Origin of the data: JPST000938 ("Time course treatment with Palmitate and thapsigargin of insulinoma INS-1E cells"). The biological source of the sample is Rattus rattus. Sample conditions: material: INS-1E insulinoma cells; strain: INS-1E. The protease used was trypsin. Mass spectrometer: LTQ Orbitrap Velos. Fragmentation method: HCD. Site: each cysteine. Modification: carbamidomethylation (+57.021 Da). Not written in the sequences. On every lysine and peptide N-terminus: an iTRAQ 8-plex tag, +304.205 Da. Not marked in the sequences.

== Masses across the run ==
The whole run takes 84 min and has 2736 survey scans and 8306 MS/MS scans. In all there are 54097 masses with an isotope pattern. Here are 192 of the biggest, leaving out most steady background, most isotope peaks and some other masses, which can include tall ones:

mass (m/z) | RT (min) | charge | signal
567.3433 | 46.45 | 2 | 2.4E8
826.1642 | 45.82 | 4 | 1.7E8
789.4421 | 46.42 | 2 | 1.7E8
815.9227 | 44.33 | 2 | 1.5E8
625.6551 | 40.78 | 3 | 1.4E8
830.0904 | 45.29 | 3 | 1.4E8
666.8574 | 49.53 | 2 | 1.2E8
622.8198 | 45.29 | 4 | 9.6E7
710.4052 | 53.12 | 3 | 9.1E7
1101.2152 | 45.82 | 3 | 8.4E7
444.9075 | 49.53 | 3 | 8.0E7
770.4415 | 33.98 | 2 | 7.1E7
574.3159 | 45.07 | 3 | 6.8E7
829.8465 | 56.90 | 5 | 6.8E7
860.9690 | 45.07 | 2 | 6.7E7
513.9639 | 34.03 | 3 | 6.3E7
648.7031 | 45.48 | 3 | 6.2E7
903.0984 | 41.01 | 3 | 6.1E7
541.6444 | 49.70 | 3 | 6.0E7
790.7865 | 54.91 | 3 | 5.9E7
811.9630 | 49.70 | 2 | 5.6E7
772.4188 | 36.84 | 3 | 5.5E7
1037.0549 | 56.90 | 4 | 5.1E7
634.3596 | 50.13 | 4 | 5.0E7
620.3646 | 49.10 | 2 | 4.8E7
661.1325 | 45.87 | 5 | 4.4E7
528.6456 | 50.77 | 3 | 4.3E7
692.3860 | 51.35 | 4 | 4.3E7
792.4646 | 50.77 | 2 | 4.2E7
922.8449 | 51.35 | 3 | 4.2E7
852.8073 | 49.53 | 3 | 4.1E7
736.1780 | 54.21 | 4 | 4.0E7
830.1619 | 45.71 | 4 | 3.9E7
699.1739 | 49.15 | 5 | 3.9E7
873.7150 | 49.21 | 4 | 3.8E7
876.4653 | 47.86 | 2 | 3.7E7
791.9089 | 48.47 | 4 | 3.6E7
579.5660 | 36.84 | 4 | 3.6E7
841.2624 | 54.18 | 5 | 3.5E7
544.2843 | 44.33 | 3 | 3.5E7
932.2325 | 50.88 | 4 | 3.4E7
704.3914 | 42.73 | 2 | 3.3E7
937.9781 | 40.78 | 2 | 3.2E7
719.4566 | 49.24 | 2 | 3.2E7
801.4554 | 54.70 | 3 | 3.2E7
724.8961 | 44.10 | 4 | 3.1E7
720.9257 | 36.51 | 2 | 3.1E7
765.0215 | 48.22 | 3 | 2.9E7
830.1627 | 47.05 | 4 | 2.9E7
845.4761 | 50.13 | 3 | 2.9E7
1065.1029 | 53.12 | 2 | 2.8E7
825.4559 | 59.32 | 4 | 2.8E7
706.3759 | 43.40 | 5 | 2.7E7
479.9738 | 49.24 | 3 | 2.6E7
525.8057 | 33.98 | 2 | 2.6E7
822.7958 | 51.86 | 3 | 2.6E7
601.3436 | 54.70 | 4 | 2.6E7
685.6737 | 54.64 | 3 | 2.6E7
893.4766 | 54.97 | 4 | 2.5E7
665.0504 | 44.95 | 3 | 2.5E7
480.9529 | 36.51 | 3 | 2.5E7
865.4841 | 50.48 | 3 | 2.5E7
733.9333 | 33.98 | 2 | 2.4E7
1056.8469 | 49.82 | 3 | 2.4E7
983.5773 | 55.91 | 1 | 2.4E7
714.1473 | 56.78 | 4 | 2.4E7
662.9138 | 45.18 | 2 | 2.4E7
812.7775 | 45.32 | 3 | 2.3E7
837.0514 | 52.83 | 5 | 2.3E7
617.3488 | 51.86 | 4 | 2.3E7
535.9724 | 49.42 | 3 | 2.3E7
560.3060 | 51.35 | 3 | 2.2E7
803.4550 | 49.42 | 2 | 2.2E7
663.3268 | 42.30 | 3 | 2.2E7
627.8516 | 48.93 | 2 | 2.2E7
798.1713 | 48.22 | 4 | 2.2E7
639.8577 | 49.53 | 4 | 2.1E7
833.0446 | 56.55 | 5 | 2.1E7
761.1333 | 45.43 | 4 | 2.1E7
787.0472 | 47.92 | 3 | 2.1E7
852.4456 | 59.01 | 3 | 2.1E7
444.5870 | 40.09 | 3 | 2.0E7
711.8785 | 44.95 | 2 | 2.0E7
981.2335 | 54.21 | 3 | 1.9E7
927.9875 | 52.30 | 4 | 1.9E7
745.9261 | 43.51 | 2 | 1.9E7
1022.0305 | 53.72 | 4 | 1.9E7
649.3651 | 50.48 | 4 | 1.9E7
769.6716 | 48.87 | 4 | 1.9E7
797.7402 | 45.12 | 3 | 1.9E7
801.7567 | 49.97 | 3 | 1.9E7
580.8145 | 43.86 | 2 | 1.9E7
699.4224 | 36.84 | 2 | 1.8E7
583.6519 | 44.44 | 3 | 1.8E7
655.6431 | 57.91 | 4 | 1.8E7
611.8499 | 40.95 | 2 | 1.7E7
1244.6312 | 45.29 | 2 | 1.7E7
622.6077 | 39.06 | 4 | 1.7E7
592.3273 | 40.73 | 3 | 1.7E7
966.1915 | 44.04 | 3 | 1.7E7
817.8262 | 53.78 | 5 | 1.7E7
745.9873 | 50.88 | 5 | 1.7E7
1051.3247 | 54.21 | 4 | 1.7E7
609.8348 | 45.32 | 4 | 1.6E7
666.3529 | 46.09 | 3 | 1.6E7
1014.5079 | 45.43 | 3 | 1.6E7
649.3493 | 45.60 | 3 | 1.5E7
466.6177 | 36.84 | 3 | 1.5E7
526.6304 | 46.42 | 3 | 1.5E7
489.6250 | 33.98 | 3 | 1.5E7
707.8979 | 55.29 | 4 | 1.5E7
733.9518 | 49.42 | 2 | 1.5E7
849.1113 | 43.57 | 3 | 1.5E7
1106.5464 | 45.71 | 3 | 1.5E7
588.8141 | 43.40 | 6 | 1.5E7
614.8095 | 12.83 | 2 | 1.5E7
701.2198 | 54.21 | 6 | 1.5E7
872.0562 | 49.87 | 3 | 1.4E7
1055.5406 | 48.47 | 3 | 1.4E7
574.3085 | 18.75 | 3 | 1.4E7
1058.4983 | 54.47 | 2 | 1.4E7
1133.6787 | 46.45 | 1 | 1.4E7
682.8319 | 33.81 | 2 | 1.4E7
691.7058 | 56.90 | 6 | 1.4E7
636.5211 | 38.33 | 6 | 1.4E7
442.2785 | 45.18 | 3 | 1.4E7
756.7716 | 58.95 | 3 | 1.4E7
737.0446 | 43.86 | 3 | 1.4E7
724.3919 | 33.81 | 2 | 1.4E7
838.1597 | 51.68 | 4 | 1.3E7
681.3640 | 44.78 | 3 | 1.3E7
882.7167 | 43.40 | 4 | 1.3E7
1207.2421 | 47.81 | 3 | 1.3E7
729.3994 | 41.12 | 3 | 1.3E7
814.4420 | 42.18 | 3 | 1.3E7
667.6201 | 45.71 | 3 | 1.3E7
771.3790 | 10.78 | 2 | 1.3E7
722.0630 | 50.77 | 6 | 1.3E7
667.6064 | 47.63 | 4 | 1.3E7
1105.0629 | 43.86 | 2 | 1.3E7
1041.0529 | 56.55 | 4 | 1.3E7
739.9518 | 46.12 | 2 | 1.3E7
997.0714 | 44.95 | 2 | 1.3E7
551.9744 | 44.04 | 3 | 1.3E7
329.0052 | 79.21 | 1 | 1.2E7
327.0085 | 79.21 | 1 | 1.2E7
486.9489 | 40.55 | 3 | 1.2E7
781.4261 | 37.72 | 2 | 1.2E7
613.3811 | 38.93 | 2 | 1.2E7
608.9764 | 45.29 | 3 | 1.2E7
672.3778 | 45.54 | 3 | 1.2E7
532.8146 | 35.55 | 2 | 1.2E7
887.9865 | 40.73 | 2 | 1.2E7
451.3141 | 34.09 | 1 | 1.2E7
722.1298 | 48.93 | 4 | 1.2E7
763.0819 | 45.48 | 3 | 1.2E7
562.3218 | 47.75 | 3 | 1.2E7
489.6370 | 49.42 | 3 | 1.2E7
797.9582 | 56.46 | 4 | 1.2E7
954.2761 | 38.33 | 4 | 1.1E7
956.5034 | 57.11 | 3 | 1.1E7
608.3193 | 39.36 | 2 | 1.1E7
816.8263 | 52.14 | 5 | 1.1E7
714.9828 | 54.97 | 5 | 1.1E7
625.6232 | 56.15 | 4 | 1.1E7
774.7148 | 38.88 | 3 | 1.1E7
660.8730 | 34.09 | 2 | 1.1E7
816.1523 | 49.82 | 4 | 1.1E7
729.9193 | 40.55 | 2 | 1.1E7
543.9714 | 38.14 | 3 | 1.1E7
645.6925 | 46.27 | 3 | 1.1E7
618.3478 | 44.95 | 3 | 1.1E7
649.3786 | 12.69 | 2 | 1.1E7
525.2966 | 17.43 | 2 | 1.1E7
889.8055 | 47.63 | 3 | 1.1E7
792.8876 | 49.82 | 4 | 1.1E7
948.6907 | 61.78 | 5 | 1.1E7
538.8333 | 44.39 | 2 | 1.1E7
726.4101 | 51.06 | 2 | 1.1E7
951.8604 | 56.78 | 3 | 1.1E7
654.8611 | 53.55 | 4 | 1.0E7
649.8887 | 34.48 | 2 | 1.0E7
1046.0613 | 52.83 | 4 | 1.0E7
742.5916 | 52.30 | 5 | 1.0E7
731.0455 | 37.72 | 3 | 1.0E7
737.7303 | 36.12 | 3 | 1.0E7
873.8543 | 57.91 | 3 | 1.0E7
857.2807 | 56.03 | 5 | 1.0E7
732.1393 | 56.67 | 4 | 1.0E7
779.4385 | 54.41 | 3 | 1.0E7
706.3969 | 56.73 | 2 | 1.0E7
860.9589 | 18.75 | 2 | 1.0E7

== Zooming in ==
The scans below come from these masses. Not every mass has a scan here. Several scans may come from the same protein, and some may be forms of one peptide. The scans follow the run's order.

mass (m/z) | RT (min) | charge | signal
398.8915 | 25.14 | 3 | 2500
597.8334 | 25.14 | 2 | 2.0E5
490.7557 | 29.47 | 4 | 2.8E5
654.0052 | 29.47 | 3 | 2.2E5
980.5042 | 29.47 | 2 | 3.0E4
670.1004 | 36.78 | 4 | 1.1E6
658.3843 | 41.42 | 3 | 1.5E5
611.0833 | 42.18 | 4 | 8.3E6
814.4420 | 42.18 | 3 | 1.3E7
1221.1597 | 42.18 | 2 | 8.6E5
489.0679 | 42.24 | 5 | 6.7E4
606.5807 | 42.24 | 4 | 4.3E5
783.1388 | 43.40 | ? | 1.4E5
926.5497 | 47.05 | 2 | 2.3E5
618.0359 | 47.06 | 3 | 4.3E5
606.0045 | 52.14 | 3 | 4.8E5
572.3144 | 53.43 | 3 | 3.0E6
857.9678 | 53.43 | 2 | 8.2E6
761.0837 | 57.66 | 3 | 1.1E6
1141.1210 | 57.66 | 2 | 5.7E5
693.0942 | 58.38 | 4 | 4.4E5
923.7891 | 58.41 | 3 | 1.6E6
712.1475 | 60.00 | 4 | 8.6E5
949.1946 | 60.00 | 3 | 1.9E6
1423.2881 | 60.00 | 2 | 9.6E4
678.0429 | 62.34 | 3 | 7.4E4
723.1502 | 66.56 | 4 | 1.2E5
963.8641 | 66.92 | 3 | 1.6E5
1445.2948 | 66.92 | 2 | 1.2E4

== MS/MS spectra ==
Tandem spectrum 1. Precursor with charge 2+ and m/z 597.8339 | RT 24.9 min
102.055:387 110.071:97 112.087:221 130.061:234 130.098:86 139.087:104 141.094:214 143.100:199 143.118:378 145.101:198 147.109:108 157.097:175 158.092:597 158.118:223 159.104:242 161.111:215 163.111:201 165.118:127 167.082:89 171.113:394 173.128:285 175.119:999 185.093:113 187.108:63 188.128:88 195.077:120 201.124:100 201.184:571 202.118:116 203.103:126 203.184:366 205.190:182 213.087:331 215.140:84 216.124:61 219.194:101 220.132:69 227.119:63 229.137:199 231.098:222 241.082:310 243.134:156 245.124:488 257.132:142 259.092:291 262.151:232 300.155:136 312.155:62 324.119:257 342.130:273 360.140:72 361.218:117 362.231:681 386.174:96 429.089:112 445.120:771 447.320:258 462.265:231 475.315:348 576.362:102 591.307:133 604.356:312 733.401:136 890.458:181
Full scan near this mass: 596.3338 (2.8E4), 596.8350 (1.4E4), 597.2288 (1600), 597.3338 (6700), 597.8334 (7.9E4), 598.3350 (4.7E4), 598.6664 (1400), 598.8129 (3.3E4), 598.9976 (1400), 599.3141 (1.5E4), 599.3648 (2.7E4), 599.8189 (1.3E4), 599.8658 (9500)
Best match: GLEETVSR [0.95]
From: Kinesin heavy chain isoform 5C (Kif5c, P56536, Rattus norvegicus)
Fragment annotation: 175.119 y1; 362.231 b1; 158.092 y1-NH3; 245.124 y2-NH3; 102.055 Imm-E; 475.315 b2; 604.356 b3; 342.130 int(EET-H2O); 447.320 a2; 262.151 y2; 462.265 y4; 112.087 Imm-R-NH3; 733.401 b4; 591.307 y5; 361.218 y3; 576.362 a3; 360.140 int(EET)

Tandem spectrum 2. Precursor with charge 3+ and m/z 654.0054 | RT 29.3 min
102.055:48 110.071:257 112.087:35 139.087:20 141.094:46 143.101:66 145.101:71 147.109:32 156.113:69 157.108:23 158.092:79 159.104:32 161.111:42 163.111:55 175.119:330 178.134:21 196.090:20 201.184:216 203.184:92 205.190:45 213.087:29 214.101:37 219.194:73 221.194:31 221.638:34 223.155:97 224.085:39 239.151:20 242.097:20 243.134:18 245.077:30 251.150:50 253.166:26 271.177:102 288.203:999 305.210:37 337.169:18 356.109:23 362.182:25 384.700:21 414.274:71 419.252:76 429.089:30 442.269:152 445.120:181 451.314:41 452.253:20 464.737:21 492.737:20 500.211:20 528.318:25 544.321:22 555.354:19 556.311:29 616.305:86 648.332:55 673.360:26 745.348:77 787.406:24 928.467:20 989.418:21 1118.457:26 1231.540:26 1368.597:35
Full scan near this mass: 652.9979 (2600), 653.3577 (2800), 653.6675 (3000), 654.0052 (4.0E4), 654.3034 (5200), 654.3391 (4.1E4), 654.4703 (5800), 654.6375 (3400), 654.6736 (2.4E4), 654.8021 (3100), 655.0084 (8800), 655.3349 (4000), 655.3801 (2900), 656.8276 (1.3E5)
Best match: HIEEDEVRSSADLR [0.99]
From: Syntaxin-3 (Stx3, Q08849, Rattus norvegicus)
Fragment annotation: 288.203 y2; 175.119 y1; 110.071 Imm-H; 442.269 b1; 271.177 y2-NH3; 158.092 y1-NH3; 414.274 a1; 648.332 y6; 102.055 Imm-E; 305.210 tag ion; 112.087 Imm-R-NH3; 221.638 b1²⁺; 245.077 int(ED); 787.406 y7-NH3; 157.108 y1-H2O; 464.737 b5²⁺; 452.253 y8²⁺; 928.467 b5; 555.354 b2; 243.134 int(IE)

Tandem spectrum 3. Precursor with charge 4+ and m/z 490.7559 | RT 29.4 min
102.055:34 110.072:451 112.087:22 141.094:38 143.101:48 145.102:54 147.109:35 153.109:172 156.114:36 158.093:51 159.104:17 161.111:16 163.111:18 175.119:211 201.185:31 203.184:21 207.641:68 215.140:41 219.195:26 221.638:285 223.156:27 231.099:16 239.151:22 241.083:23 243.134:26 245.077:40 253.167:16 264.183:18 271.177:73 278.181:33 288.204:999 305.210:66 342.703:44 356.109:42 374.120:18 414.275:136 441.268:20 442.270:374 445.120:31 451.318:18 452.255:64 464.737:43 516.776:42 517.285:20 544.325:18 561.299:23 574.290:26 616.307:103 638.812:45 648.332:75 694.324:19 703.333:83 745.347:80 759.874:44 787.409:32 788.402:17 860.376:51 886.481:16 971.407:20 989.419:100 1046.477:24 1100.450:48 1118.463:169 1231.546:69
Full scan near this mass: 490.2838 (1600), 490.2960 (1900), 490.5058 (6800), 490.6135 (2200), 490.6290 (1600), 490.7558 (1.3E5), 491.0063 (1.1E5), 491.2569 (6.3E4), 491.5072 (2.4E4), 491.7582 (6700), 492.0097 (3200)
The same neutral mass as scan 2, at another charge and at about the same time. Recurring here: that scan's b1, b1²⁺, b5²⁺, y1, y2, y6 and y8²⁺.
Best match: HIEEDEVRSSADLR [0.99]
From: Syntaxin-3 (Stx3, Q08849, Rattus norvegicus)
Fragment annotation: 288.204 y2; 110.072 Imm-H; 442.270 b1; 221.638 b1²⁺; 175.119 y1; 414.275 a1; 703.333 y12²⁺; 648.332 y6; 271.177 y2-NH3; 305.210 tag ion; 452.255 y8²⁺; 158.093 y1-NH3; 638.812 y11²⁺; 759.874 y13²⁺; 342.703 b3²⁺; 464.737 b5²⁺; 356.109 int(EED-H2O); 516.776 y9²⁺; 215.140 int(IE-CO); 245.077 int(ED); 102.055 Imm-E; 278.181 b2²⁺; 787.409 y7-NH3; 243.134 int(IE); 574.290 y10²⁺; 561.299 y5; 112.087 Imm-R-NH3; 517.285 y9²⁺ iso1; 694.324 y12-H2O²⁺; 374.120 int(EED); 788.402 y7-NH3 iso1; 886.481 y8-NH3

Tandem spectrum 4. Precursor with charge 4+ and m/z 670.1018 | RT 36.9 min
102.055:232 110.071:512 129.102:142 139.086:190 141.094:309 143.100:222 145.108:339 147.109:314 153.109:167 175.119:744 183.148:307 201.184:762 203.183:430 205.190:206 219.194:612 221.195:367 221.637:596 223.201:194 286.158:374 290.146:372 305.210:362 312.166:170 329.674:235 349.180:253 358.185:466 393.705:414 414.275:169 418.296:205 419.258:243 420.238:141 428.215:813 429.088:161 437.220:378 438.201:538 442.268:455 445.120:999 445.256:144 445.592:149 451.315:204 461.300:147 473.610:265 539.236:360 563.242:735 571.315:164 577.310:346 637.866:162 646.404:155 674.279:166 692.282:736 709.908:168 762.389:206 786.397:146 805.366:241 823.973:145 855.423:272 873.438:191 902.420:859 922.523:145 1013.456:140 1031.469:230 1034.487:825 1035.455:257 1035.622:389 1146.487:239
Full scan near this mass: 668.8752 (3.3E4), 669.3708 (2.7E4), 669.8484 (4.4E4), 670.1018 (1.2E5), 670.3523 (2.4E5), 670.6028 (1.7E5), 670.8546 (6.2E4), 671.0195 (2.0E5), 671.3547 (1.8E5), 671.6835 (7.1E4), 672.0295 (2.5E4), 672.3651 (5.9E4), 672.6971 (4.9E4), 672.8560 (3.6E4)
Best match: HESGASIKIDEPLEGSEDR [0.99]
From: Heterogeneous nuclear ribonucleoprotein K (Hnrnpk, P61980, Rattus norvegicus)
Fragment annotation: 902.420 y8; 428.215 b6-H2O²⁺; 175.119 y1; 692.282 y6; 563.242 y5; 221.637 b1²⁺; 110.071 Imm-H; 358.185 b4²⁺; 442.268 b1; 393.705 b5²⁺; 437.220 b6²⁺; 286.158 b2²⁺; 290.146 y2; 305.210 tag ion; 855.423 b6-H2O; 473.610 b8³⁺; 349.180 b4-H2O²⁺; 805.366 y7; 1146.487 y10; 329.674 b3²⁺; 102.055 Imm-E; 1031.469 y9; 873.438 b6; 414.275 a1; 709.908 b8²⁺; 674.279 y6-H2O; 571.315 b2; 786.397 b5; 823.973 b10²⁺; 1013.456 y9-H2O

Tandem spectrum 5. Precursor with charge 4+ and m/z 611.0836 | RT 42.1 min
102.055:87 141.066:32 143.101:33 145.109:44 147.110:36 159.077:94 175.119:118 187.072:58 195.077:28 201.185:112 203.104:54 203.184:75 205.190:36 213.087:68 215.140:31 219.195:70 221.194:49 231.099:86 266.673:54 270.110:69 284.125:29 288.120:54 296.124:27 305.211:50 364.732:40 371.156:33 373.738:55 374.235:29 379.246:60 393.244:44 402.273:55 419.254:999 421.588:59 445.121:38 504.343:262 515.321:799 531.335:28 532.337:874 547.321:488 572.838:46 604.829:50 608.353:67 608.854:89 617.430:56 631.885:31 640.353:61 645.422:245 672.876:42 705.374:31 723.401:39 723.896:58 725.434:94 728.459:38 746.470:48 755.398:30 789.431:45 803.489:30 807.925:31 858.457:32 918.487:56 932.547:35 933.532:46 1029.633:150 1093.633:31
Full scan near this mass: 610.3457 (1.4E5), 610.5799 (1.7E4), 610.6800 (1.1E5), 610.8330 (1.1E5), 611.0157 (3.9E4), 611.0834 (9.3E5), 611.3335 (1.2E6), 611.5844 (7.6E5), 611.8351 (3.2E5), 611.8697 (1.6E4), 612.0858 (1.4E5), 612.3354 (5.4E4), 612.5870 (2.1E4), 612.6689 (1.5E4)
Best match: NLLTGETEADPEM[Oxidation]IKR [0.99]
From: CLPTM1 regulator of GABA type A receptor forward trafficking (Clptm1, A0ABK0M049, Rattus norvegicus)
Fragment annotation: 419.254 b1; 532.337 b2; 515.321 y6-CH4SO²⁺; 547.321 y6²⁺; 504.343 a2; 645.422 b3; 1029.633 y6-CH4SO; 175.119 y1; 159.077 int(TG); 608.854 y8-CH4SO²⁺ iso1; 102.055 Imm-E; 231.099 int(ET); 270.110 int(TGE-H2O); 213.087 int(DP); 608.353 y8-CH4SO²⁺; 640.353 y8²⁺; 187.072 int(GE); 723.896 y10-CH4SO²⁺ iso1; 617.430 a3; 203.104 int(ET-CO); 288.120 int(TGE); 305.211 tag ion; 604.829 y7²⁺; 746.470 b4; 572.838 y7-CH4SO²⁺; 723.401 y10-CH4SO²⁺; 728.459 b4-H2O; 932.547 b6; 141.066 int(TG-H2O); 1093.633 y6; 215.140 int(LT); 755.398 y10²⁺; 803.489 b5; 284.125 int(ADP)

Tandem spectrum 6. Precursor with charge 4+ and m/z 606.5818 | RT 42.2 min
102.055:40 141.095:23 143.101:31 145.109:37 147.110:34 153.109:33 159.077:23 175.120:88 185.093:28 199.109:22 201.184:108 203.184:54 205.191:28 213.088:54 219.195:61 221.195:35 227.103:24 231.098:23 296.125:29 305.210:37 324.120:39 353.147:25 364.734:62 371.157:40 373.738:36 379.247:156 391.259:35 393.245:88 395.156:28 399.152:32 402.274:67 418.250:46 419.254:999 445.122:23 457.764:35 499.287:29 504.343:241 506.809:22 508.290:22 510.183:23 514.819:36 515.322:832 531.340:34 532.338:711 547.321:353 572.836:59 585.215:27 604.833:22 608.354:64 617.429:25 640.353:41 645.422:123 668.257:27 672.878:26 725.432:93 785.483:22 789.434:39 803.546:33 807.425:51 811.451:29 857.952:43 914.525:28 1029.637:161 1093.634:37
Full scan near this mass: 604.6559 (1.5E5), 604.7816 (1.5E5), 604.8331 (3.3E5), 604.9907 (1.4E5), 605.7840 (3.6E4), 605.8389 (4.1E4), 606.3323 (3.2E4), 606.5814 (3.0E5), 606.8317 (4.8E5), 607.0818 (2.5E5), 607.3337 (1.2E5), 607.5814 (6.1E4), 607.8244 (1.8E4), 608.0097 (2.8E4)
Against scan 5, this peptide measures about 18.01 Da lighter. Recurring here: that scan's b1, b2, b3, y1, y6, y6²⁺, y7²⁺ and y8²⁺. Moved by the same mass: that scan's b5 to 785.483, b6 to 914.525.
Best match: NLLT[Dehydrated]GETEADPEM[Oxidation]IKR [0.80]; else NLLTGE[Dehydrated]TEADPEM[Oxidation]IKR [0.05]
The fragments leave the site open.
From: CLPTM1 regulator of GABA type A receptor forward trafficking (Clptm1, A0ABK0M049, Rattus norvegicus)
Fragment annotation (best match): 419.254 b1; 515.322 y6-CH4SO²⁺; 532.338 b2; 547.321 y6²⁺; 504.343 a2; 1029.637 y6-CH4SO; 645.422 b3; 175.120 y1; 608.354 y8-CH4SO²⁺; 572.836 y7-CH4SO²⁺; 213.088 int(DP); 640.353 y8²⁺; 371.157 int(T[Dehydrated]GET); 102.055 Imm-E; 305.210 tag ion; 1093.634 y6; 391.259 a1; 803.546 y4-CH4SO; 914.525 b6; 185.093 int(DP-CO); 617.429 a3; 227.103 int(PE); 231.098 int(ET); 785.483 b5; 199.109 int(PE-CO); 604.833 y7²⁺

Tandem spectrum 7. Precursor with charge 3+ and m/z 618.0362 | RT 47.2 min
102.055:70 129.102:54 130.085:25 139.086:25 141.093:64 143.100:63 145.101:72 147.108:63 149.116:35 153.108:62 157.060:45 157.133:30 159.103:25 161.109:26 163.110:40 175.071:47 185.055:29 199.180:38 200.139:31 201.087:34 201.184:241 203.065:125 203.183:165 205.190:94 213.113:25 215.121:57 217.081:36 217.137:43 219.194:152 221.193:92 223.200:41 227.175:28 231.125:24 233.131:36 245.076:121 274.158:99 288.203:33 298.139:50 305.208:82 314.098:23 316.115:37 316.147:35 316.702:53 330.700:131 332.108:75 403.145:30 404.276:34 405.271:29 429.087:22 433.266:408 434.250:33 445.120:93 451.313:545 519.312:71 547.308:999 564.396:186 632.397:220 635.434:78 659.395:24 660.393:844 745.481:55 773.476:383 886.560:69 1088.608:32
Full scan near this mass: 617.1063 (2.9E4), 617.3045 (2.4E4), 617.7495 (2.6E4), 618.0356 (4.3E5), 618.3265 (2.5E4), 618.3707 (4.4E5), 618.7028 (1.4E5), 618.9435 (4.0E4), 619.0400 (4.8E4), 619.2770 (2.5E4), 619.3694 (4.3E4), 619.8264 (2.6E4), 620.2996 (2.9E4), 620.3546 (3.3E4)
Best match: QNLILSDEAIK [0.99]
From: MIA SH3 domain ER export factor 3 (Mia3, A0ABK0LMS4, Rattus norvegicus)
Fragment annotation: 547.308 b2; 660.393 b3; 451.313 y1; 433.266 b1; 773.476 b4; 632.397 a3; 564.396 y2; 203.065 int(SD); 245.076 int(DE); 305.208 tag ion; 635.434 y3; 332.108 int(SDE); 519.312 a2; 102.055 Imm-E; 886.560 b5; 745.481 a4; 298.139 int(LSD-H2O); 175.071 int(SD-CO); 199.180 int(LI-CO); 316.115 int(DEA); 217.081 int(DE-CO); 316.147 int(LSD); 201.087 int(EA); 1088.608 b7; 403.145 int(SDEA); 405.271 a1; 185.055 int(SD-H2O); 227.175 int(LI); 314.098 int(SDE-H2O)

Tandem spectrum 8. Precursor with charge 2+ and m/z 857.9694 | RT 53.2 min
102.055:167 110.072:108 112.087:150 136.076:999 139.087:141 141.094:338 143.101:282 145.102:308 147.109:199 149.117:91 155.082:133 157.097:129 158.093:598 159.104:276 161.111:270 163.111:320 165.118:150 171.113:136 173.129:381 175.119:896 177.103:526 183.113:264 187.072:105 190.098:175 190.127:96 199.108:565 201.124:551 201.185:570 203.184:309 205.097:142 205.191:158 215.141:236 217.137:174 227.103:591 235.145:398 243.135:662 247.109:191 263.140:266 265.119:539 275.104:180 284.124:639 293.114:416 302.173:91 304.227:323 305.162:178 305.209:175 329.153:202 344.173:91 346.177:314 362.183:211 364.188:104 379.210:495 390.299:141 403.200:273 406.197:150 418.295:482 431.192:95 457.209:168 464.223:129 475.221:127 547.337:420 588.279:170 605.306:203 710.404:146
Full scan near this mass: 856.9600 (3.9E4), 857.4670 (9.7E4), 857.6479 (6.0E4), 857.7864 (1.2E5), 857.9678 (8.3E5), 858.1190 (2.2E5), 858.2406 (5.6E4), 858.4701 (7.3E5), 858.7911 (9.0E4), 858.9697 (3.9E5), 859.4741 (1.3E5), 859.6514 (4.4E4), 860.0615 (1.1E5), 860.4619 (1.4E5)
Best match: IEYVTVTPEGFR [0.99]
From: SPT6 homolog, histone chaperone and transcription elongation factor (Supt6h, F1LR36, Rattus norvegicus)
Fragment annotation: 136.076 Imm-Y; 175.119 y1; 284.124 int(PEG); 158.093 y1-NH3; 379.210 y3; 418.295 b1; 547.337 b2; 346.177 int(YVT-H2O); 362.183 y3-NH3; 605.306 y5; 305.162 y2-NH3; 305.209 tag ion; 588.279 y5-NH3; 102.055 Imm-E; 112.087 Imm-R-NH3; 710.404 b3; 390.299 a1; 364.188 int(YVT); 431.192 int(PEGF); 302.173 int(TVT)

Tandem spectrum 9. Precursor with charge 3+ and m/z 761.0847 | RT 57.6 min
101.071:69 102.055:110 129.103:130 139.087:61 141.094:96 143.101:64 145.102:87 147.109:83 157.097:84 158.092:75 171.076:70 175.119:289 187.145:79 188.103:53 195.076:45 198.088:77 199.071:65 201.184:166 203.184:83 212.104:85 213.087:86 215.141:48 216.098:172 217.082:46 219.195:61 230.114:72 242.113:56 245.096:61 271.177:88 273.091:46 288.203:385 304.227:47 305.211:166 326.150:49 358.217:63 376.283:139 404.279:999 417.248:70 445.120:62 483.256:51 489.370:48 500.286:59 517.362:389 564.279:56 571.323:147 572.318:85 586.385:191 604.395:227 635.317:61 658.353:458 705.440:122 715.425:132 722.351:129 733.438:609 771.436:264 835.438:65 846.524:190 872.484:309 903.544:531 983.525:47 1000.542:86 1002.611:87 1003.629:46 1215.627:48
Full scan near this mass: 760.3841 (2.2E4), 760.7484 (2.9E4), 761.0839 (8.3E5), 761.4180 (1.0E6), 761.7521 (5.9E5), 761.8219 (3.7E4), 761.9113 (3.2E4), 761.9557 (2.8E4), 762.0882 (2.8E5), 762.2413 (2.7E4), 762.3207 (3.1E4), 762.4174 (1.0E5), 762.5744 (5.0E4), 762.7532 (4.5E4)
Best match: VLSELGVNTQTLSAM[Oxidation]EIR [0.99]
From: Isoleucine--tRNA ligase, mitochondrial (Iars2, A0A0G2K261, Rattus norvegicus)
Fragment annotation: 404.279 b1; 733.438 b4; 903.544 b6; 658.353 y6-CH4SO; 517.362 b2; 288.203 y2; 872.484 y8-CH4SO; 175.119 y1; 771.436 y7-CH4SO; 604.395 b3; 586.385 b3-H2O; 846.524 b5; 216.098 int(NT); 305.211 tag ion; 571.323 y5-CH4SO; 376.283 a1; 715.425 b4-H2O; 129.103 int(GV-CO); 722.351 y6; 705.440 a4; 102.055 Imm-E; 271.177 y2-NH3; 1002.611 b7; 1000.542 y9-CH4SO; 572.318 y5-CH4SO iso1; 212.104 int(TQ-H2O); 157.097 int(GV); 187.145 int(TL-CO); 198.088 int(NT-H2O); 158.092 y1-NH3; 230.114 int(TQ); 417.248 y3; 101.071 Imm-Q; 835.438 y7; 199.071 int(SE-H2O); 635.317 y5; 500.286 y4-CH4SO; 564.279 y4; 188.103 int(NT-CO); 1215.627 y11-CH4SO; 489.370 a2; 215.141 int(TL); 217.082 int(SE); 1003.629 b7 iso1

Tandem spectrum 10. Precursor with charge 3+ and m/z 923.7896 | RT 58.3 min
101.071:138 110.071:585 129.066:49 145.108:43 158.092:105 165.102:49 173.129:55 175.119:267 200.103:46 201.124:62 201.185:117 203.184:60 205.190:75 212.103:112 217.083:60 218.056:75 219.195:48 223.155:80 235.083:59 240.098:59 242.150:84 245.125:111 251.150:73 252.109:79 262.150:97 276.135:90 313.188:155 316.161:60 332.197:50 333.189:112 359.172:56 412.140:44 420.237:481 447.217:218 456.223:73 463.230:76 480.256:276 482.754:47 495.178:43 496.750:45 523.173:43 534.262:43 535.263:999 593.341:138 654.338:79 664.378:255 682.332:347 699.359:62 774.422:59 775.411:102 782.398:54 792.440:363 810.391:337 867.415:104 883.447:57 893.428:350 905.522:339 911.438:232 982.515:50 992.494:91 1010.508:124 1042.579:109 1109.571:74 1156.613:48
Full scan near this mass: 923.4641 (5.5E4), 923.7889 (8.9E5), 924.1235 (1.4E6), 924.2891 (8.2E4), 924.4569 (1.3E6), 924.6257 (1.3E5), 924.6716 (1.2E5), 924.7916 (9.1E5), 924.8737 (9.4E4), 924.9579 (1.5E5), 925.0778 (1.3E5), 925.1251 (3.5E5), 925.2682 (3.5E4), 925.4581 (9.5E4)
Best match: DDFQTVVSEQCNHLQAIFASR [0.99]
From: Glypican 4 (Gpc4, Q642B0, Rattus norvegicus)
Fragment annotation: 535.263 b2; 110.071 Imm-H; 420.237 b1; 792.440 y7; 893.428 b5-H2O; 682.332 b3; 905.522 y8; 810.391 b4; 480.256 y4; 175.119 y1; 664.378 y6; 911.438 b5; 313.188 int(LQA); 593.341 y5; 101.071 Imm-Q; 1010.508 b6; 333.189 y3; 245.125 y2-NH3; 1042.579 y9; 158.092 y1-NH3; 775.411 y7-NH3; 262.150 y2; 992.494 b6-H2O; 276.135 int(FQ); 242.150 int(LQ); 223.155 int(HL-CO); 252.109 int(NH); 654.338 a3; 463.230 y4-NH3; 1109.571 b7; 251.150 int(HL); 201.124 int(TV); 316.161 y3-NH3; 217.083 int(SE); 774.422 y7-H2O; 883.447 a5; 173.129 int(TV-CO); 782.398 a4; 332.197 int(AIF); 982.515 a6; 1156.613 y10; 200.103 int(QA); 412.140 int(CNH)

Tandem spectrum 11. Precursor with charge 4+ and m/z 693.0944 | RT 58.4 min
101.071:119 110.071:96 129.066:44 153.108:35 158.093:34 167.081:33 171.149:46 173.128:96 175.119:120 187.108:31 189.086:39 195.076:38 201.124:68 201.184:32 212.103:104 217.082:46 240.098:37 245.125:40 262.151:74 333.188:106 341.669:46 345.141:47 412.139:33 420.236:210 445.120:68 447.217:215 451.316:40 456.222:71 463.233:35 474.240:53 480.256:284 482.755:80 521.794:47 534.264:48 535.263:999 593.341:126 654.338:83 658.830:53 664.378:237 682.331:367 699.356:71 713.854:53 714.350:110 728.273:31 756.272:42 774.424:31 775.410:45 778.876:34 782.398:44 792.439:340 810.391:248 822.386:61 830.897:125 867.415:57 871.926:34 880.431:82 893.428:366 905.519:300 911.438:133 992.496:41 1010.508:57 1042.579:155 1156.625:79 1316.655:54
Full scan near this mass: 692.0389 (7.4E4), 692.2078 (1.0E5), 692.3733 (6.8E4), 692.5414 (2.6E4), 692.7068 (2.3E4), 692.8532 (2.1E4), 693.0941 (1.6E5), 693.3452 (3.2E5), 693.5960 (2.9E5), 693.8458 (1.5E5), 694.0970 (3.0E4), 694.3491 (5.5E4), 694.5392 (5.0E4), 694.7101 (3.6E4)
The same neutral mass as scan 10, in a different charge state and at about the same time. The peaks in common include scan 10's y3, y4, y5, y6, y7, y8, y9 and y10.
Best match: DDFQTVVSEQCNHLQAIFASR [0.99]
From: Glypican 4 (Gpc4, Q642B0, Rattus norvegicus)
Fragment annotation: 535.263 b2; 682.331 b3; 893.428 b5-H2O; 792.439 y7; 905.519 y8; 480.256 y4; 810.391 b4; 664.378 y6; 420.236 b1; 1042.579 y9; 911.438 b5; 593.341 y5; 830.897 y14²⁺; 175.119 y1; 101.071 Imm-Q; 714.350 y12-NH3²⁺; 333.188 y3; 173.128 int(TV-CO); 110.071 Imm-H; 654.338 a3; 880.431 y15²⁺; 1156.625 y10; 262.151 y2; 201.124 int(TV); 822.386 y14-NH3²⁺; 1010.508 b6; 1316.655 y11; 713.854 y12-H2O²⁺; 658.830 y11²⁺; 345.141 int(SEQ); 521.794 y9²⁺; 217.082 int(SE); 775.410 y7-NH3; 782.398 a4; 992.496 b6-H2O; 245.125 y2-NH3; 189.086 int(SE-CO); 463.233 y4-NH3; 871.926 y15-NH3²⁺; 158.093 y1-NH3; 412.139 int(CNH); 187.108 int(VS); 774.424 y7-H2O

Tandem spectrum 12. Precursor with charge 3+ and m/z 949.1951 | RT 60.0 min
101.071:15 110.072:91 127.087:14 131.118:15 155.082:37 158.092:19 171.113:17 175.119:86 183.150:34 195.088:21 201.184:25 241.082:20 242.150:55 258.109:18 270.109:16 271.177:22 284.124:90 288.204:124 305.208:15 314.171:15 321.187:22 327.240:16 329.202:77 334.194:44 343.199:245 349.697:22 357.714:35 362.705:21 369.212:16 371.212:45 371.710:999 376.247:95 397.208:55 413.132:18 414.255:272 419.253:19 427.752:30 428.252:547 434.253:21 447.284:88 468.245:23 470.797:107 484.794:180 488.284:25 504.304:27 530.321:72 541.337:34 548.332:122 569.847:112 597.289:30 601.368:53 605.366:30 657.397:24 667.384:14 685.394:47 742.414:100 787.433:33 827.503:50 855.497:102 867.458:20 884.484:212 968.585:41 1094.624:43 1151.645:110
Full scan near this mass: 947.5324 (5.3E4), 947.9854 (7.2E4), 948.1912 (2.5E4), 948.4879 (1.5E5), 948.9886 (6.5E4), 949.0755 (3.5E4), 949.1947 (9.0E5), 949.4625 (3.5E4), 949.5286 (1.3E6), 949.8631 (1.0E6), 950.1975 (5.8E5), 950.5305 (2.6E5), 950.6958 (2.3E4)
Best match: AATHGLILGALQEDGPLPGELAELR [0.99]
From: RUS family member 1 (Rusf1, Q499P8, Rattus norvegicus)
Fragment annotation: 371.710 b5²⁺; 428.252 b6²⁺; 343.199 b4²⁺; 884.484 y8; 484.794 b7²⁺; 288.204 y2; 548.332 b3; 569.847 b9²⁺; 1151.645 y11; 855.497 b6; 742.414 b5; 376.247 b1; 110.072 Imm-H; 284.124 int(PGE); 447.284 b2; 175.119 y1; 530.321 b3-H2O; 397.208 int(LPGE); 242.150 int(LQ); 601.368 y5; 827.503 a6; 685.394 b4; 334.194 b4-H2O²⁺; 1094.624 y10; 968.585 b7; 155.082 int(GP); 541.337 b8²⁺; 787.433 y7; 605.366 b10²⁺; 597.289 int(PGELAE); 488.284 y4; 657.397 a4; 468.245 int(PGELA); 271.177 y2-NH3; 195.088 int(HG); 362.705 b5-H2O²⁺; 867.458 y8-NH3; 158.092 y1-NH3; 419.253 b6-H2O²⁺; 258.109 int(QE); 171.113 int(GL); 270.109 int(DGP); 101.071 Imm-Q; 305.208 tag ion; 314.171 int(ELA); 667.384 b4-H2O; 127.087 int(GP-CO)

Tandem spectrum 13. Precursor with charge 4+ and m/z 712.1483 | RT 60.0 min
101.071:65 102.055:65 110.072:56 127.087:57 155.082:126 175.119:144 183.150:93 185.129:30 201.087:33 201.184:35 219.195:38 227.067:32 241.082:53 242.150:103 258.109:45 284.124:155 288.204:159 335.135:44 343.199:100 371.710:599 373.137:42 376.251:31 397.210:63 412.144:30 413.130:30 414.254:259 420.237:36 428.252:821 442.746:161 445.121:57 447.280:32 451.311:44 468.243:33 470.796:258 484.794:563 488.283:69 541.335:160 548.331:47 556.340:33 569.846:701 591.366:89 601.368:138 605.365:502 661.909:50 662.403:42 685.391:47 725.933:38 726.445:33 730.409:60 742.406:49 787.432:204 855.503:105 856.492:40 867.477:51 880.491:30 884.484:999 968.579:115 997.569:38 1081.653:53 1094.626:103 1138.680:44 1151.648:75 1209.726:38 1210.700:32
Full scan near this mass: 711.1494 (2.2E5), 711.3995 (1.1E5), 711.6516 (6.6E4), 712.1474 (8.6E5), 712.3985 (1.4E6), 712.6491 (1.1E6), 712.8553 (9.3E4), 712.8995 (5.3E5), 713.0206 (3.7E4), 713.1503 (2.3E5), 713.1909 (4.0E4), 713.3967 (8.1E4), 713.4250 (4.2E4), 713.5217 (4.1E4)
The same neutral mass as scan 12, at another charge and at about the same time. Recurring here: scan 12's y1, y2, y4, y5, y7, y8, y10 and y11.
Best match: AATHGLILGALQEDGPLPGELAELR [0.99]
From: RUS family member 1 (Rusf1, Q499P8, Rattus norvegicus)
Fragment annotation: 884.484 y8; 428.252 b6²⁺; 569.846 b9²⁺; 371.710 b5²⁺; 484.794 b7²⁺; 605.365 b10²⁺; 787.432 y7; 442.746 y8²⁺; 541.335 b8²⁺; 288.204 y2; 284.124 int(PGE); 175.119 y1; 601.368 y5; 155.082 int(GP); 968.579 b7; 855.503 b6; 1094.626 y10; 242.150 int(LQ); 343.199 b4²⁺; 1151.648 y11; 488.283 y4; 102.055 Imm-E; 101.071 Imm-Q; 397.210 int(LPGE); 730.409 y6; 127.087 int(GP-CO); 110.072 Imm-H; 1081.653 b8; 661.909 b11²⁺; 742.406 b5; 548.331 b3; 685.391 b4; 258.109 int(QE); 1138.680 b9; 662.403 b11²⁺ iso1; 373.137 int(QED); 856.492 b6 iso1; 725.933 b12²⁺; 1209.726 b10; 997.569 y9; 468.243 int(PGELA); 726.445 b12²⁺ iso1; 201.087 int(AE); 447.280 b2; 376.251 b1; 185.129 int(AL)

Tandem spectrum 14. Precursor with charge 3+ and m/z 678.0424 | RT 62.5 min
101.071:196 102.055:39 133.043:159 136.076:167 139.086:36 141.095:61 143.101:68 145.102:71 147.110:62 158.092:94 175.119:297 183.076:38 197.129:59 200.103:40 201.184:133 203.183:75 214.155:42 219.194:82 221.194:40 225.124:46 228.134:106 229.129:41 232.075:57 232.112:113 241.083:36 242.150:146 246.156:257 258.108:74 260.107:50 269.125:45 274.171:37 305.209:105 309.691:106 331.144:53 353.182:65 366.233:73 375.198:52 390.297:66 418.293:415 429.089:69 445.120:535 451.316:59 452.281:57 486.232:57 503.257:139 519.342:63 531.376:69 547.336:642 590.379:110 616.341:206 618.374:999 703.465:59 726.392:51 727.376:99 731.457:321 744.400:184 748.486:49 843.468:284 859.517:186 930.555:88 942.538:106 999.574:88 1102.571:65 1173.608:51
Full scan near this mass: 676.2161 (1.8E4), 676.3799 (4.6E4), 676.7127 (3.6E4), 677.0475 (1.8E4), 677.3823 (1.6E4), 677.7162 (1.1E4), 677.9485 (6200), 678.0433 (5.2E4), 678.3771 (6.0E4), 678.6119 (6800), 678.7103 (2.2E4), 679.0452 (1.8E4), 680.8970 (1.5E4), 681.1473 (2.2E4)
Best match: LEALQACVVQLQEAR [0.99]
From: Protein Atg16l2 (Atg16l2, D4A9M7, Rattus norvegicus)
Fragment annotation: 618.374 b3; 547.336 b2; 418.293 b1; 731.457 b4; 175.119 y1; 843.468 y7; 246.156 y2; 616.341 y5; 101.071 Imm-Q; 859.517 b5; 744.400 y6; 133.043 Imm-C(cam); 242.150 int(LQ); 503.257 y4; 232.112 int(CV-CO); 590.379 a3; 228.134 int(VQ); 942.538 y8; 305.209 tag ion; 727.376 y6-NH3; 158.092 y1-NH3; 930.555 b6; 258.108 int(QE); 1102.571 y9; 519.342 a2; 703.465 a4; 486.232 y4-NH3; 232.075 int(AC); 331.144 int(ACV); 375.198 y3; 1173.608 y10; 726.392 y6-H2O; 260.107 int(CV); 214.155 int(LQ-CO); 229.129 y2-NH3; 200.103 int(QA); 102.055 Imm-E

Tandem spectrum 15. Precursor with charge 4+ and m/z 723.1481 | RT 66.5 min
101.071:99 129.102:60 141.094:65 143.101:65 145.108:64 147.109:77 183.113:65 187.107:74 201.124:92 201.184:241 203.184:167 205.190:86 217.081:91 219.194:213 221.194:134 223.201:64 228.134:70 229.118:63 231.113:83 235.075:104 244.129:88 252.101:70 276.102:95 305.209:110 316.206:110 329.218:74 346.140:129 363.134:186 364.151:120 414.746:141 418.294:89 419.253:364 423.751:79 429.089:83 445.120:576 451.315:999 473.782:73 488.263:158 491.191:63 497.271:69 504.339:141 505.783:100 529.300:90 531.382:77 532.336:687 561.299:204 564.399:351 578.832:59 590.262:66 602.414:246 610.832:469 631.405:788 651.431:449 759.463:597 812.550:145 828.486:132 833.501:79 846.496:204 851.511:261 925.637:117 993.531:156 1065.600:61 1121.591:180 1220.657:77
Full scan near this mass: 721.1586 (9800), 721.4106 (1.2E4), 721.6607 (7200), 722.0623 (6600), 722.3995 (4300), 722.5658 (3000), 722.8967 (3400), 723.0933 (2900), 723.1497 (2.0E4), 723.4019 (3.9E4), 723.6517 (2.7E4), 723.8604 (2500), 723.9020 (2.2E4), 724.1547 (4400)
Best match: NLVQSM[Oxidation]QVLSGVFTDVEASLK [0.99]
From: Tyrosine-protein phosphatase non-receptor type 23 (Ptpn23, F1M951, Rattus norvegicus)
Fragment annotation: 451.315 y1; 631.405 b3; 532.336 b2; 759.463 b4; 651.431 y3; 419.253 b1; 564.399 y2; 851.511 y5; 846.496 b5; 363.134 int(QSM[Oxidation]); 1121.591 b7; 993.531 b6; 504.339 a2; 828.486 b5-H2O; 346.140 int(FTD-H2O); 364.151 int(FTD); 305.209 tag ion; 235.075 int(SM[Oxidation]); 101.071 Imm-Q; 276.102 int(M[Oxidation]Q); 201.124 int(LS); 217.081 int(TD); 244.129 int(SGV); 833.501 y5-H2O; 1220.657 b8; 228.134 int(VQ); 183.113 int(LS-H2O); 229.118 int(VE); 491.191 int(QSM[Oxidation]Q); 1065.600 y7

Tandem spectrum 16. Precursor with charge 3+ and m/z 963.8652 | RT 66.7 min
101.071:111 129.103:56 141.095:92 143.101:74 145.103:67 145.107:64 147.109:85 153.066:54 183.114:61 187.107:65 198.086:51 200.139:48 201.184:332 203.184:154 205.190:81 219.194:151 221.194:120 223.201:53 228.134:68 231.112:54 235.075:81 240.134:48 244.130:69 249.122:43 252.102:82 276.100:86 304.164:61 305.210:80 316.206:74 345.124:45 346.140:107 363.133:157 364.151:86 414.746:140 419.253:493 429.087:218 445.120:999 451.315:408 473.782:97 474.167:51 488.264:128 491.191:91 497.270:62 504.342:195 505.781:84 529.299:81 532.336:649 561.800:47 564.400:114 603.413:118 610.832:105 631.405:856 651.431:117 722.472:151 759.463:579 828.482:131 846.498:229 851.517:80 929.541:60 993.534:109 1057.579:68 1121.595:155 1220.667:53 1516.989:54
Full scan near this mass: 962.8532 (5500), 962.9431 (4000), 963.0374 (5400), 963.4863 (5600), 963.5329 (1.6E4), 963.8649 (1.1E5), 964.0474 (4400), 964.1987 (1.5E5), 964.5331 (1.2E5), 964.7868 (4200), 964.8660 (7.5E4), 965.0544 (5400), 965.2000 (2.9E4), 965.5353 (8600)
Same neutral mass as scan 15, at another charge and at about the same time. The peaks in common include scan 15's b5, b6, b7, b8, y1, y2, y3 and y5.
Best match: NLVQSM[Oxidation]QVLSGVFTDVEASLK [0.99]
From: Tyrosine-protein phosphatase non-receptor type 23 (Ptpn23, F1M951, Rattus norvegicus)
Fragment annotation: 631.405 b3; 532.336 b2; 759.463 b4; 419.253 b1; 451.315 y1; 846.498 b5; 504.342 a2; 363.133 int(QSM[Oxidation]); 1121.595 b7; 722.472 y4; 828.482 b5-H2O; 603.413 a3; 651.431 y3; 564.400 y2; 101.071 Imm-Q; 993.534 b6; 346.140 int(FTD-H2O); 491.191 int(QSM[Oxidation]Q); 276.100 int(M[Oxidation]Q); 364.151 int(FTD); 235.075 int(SM[Oxidation]); 305.210 tag ion; 851.517 y5; 244.130 int(SGV); 228.134 int(VQ); 1057.579 b7-CH4SO; 304.164 int(GVF); 929.541 b6-CH4SO; 231.112 int(FT-H2O); 1220.667 b8; 200.139 int(VQ-CO); 345.124 int(QSM[Oxidation]-H2O); 249.122 int(FT)

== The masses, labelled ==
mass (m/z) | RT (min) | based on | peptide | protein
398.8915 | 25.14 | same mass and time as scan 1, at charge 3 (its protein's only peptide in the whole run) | GLEETVSR | Kif5c (rests on one peptide)
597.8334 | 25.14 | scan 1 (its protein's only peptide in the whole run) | GLEETVSR | Kif5c (rests on one peptide)
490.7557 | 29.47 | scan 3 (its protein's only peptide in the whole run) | HIEEDEVRSSADLR | Stx3 (rests on one peptide)
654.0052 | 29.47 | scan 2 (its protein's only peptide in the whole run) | HIEEDEVRSSADLR | Stx3 (rests on one peptide)
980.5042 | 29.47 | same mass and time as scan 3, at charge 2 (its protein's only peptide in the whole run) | HIEEDEVRSSADLR | Stx3 (rests on one peptide)
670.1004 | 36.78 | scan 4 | HESGASIKIDEPLEGSEDR | Hnrnpk
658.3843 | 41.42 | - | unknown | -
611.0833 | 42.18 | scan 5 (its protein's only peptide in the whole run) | NLLTGETEADPEM[Oxidation]IKR | Clptm1 (rests on one peptide)
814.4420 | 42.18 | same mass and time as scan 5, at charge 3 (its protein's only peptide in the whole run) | NLLTGETEADPEM[Oxidation]IKR | Clptm1 (rests on one peptide)
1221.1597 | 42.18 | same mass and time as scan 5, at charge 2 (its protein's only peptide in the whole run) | NLLTGETEADPEM[Oxidation]IKR | Clptm1 (rests on one peptide)
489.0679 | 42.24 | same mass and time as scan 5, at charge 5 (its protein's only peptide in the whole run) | NLLTGETEADPEM[Oxidation]IKR | Clptm1 (rests on one peptide)
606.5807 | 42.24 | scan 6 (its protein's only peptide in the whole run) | NLLT[Dehydrated]GETEADPEM[Oxidation]IKR (site uncertain) | Clptm1 (rests on one peptide)
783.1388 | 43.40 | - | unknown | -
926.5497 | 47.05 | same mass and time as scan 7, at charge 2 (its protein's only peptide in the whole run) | QNLILSDEAIK | Mia3 (rests on one peptide)
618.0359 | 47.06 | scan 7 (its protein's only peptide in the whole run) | QNLILSDEAIK | Mia3 (rests on one peptide)
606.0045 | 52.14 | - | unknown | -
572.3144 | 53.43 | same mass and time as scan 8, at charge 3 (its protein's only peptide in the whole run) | IEYVTVTPEGFR | Supt6h (rests on one peptide)
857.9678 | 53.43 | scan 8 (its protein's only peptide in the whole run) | IEYVTVTPEGFR | Supt6h (rests on one peptide)
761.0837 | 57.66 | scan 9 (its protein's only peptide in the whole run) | VLSELGVNTQTLSAM[Oxidation]EIR | Iars2 (rests on one peptide)
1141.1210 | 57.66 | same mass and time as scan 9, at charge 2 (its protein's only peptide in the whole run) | VLSELGVNTQTLSAM[Oxidation]EIR | Iars2 (rests on one peptide)
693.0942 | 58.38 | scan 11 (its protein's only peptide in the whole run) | DDFQTVVSEQCNHLQAIFASR | Gpc4 (rests on one peptide)
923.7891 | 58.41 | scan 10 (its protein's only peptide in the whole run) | DDFQTVVSEQCNHLQAIFASR | Gpc4 (rests on one peptide)
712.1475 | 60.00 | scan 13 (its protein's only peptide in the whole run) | AATHGLILGALQEDGPLPGELAELR | Rusf1 (rests on one peptide)
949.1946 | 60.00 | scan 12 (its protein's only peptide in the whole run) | AATHGLILGALQEDGPLPGELAELR | Rusf1 (rests on one peptide)
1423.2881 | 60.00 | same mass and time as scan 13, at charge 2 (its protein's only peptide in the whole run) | AATHGLILGALQEDGPLPGELAELR | Rusf1 (rests on one peptide)
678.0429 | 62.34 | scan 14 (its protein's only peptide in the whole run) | LEALQACVVQLQEAR | Atg16l2 (rests on one peptide)
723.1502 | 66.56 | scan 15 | NLVQSM[Oxidation]QVLSGVFTDVEASLK | Ptpn23
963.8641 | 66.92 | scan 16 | NLVQSM[Oxidation]QVLSGVFTDVEASLK | Ptpn23
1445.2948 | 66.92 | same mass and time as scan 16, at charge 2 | NLVQSM[Oxidation]QVLSGVFTDVEASLK | Ptpn23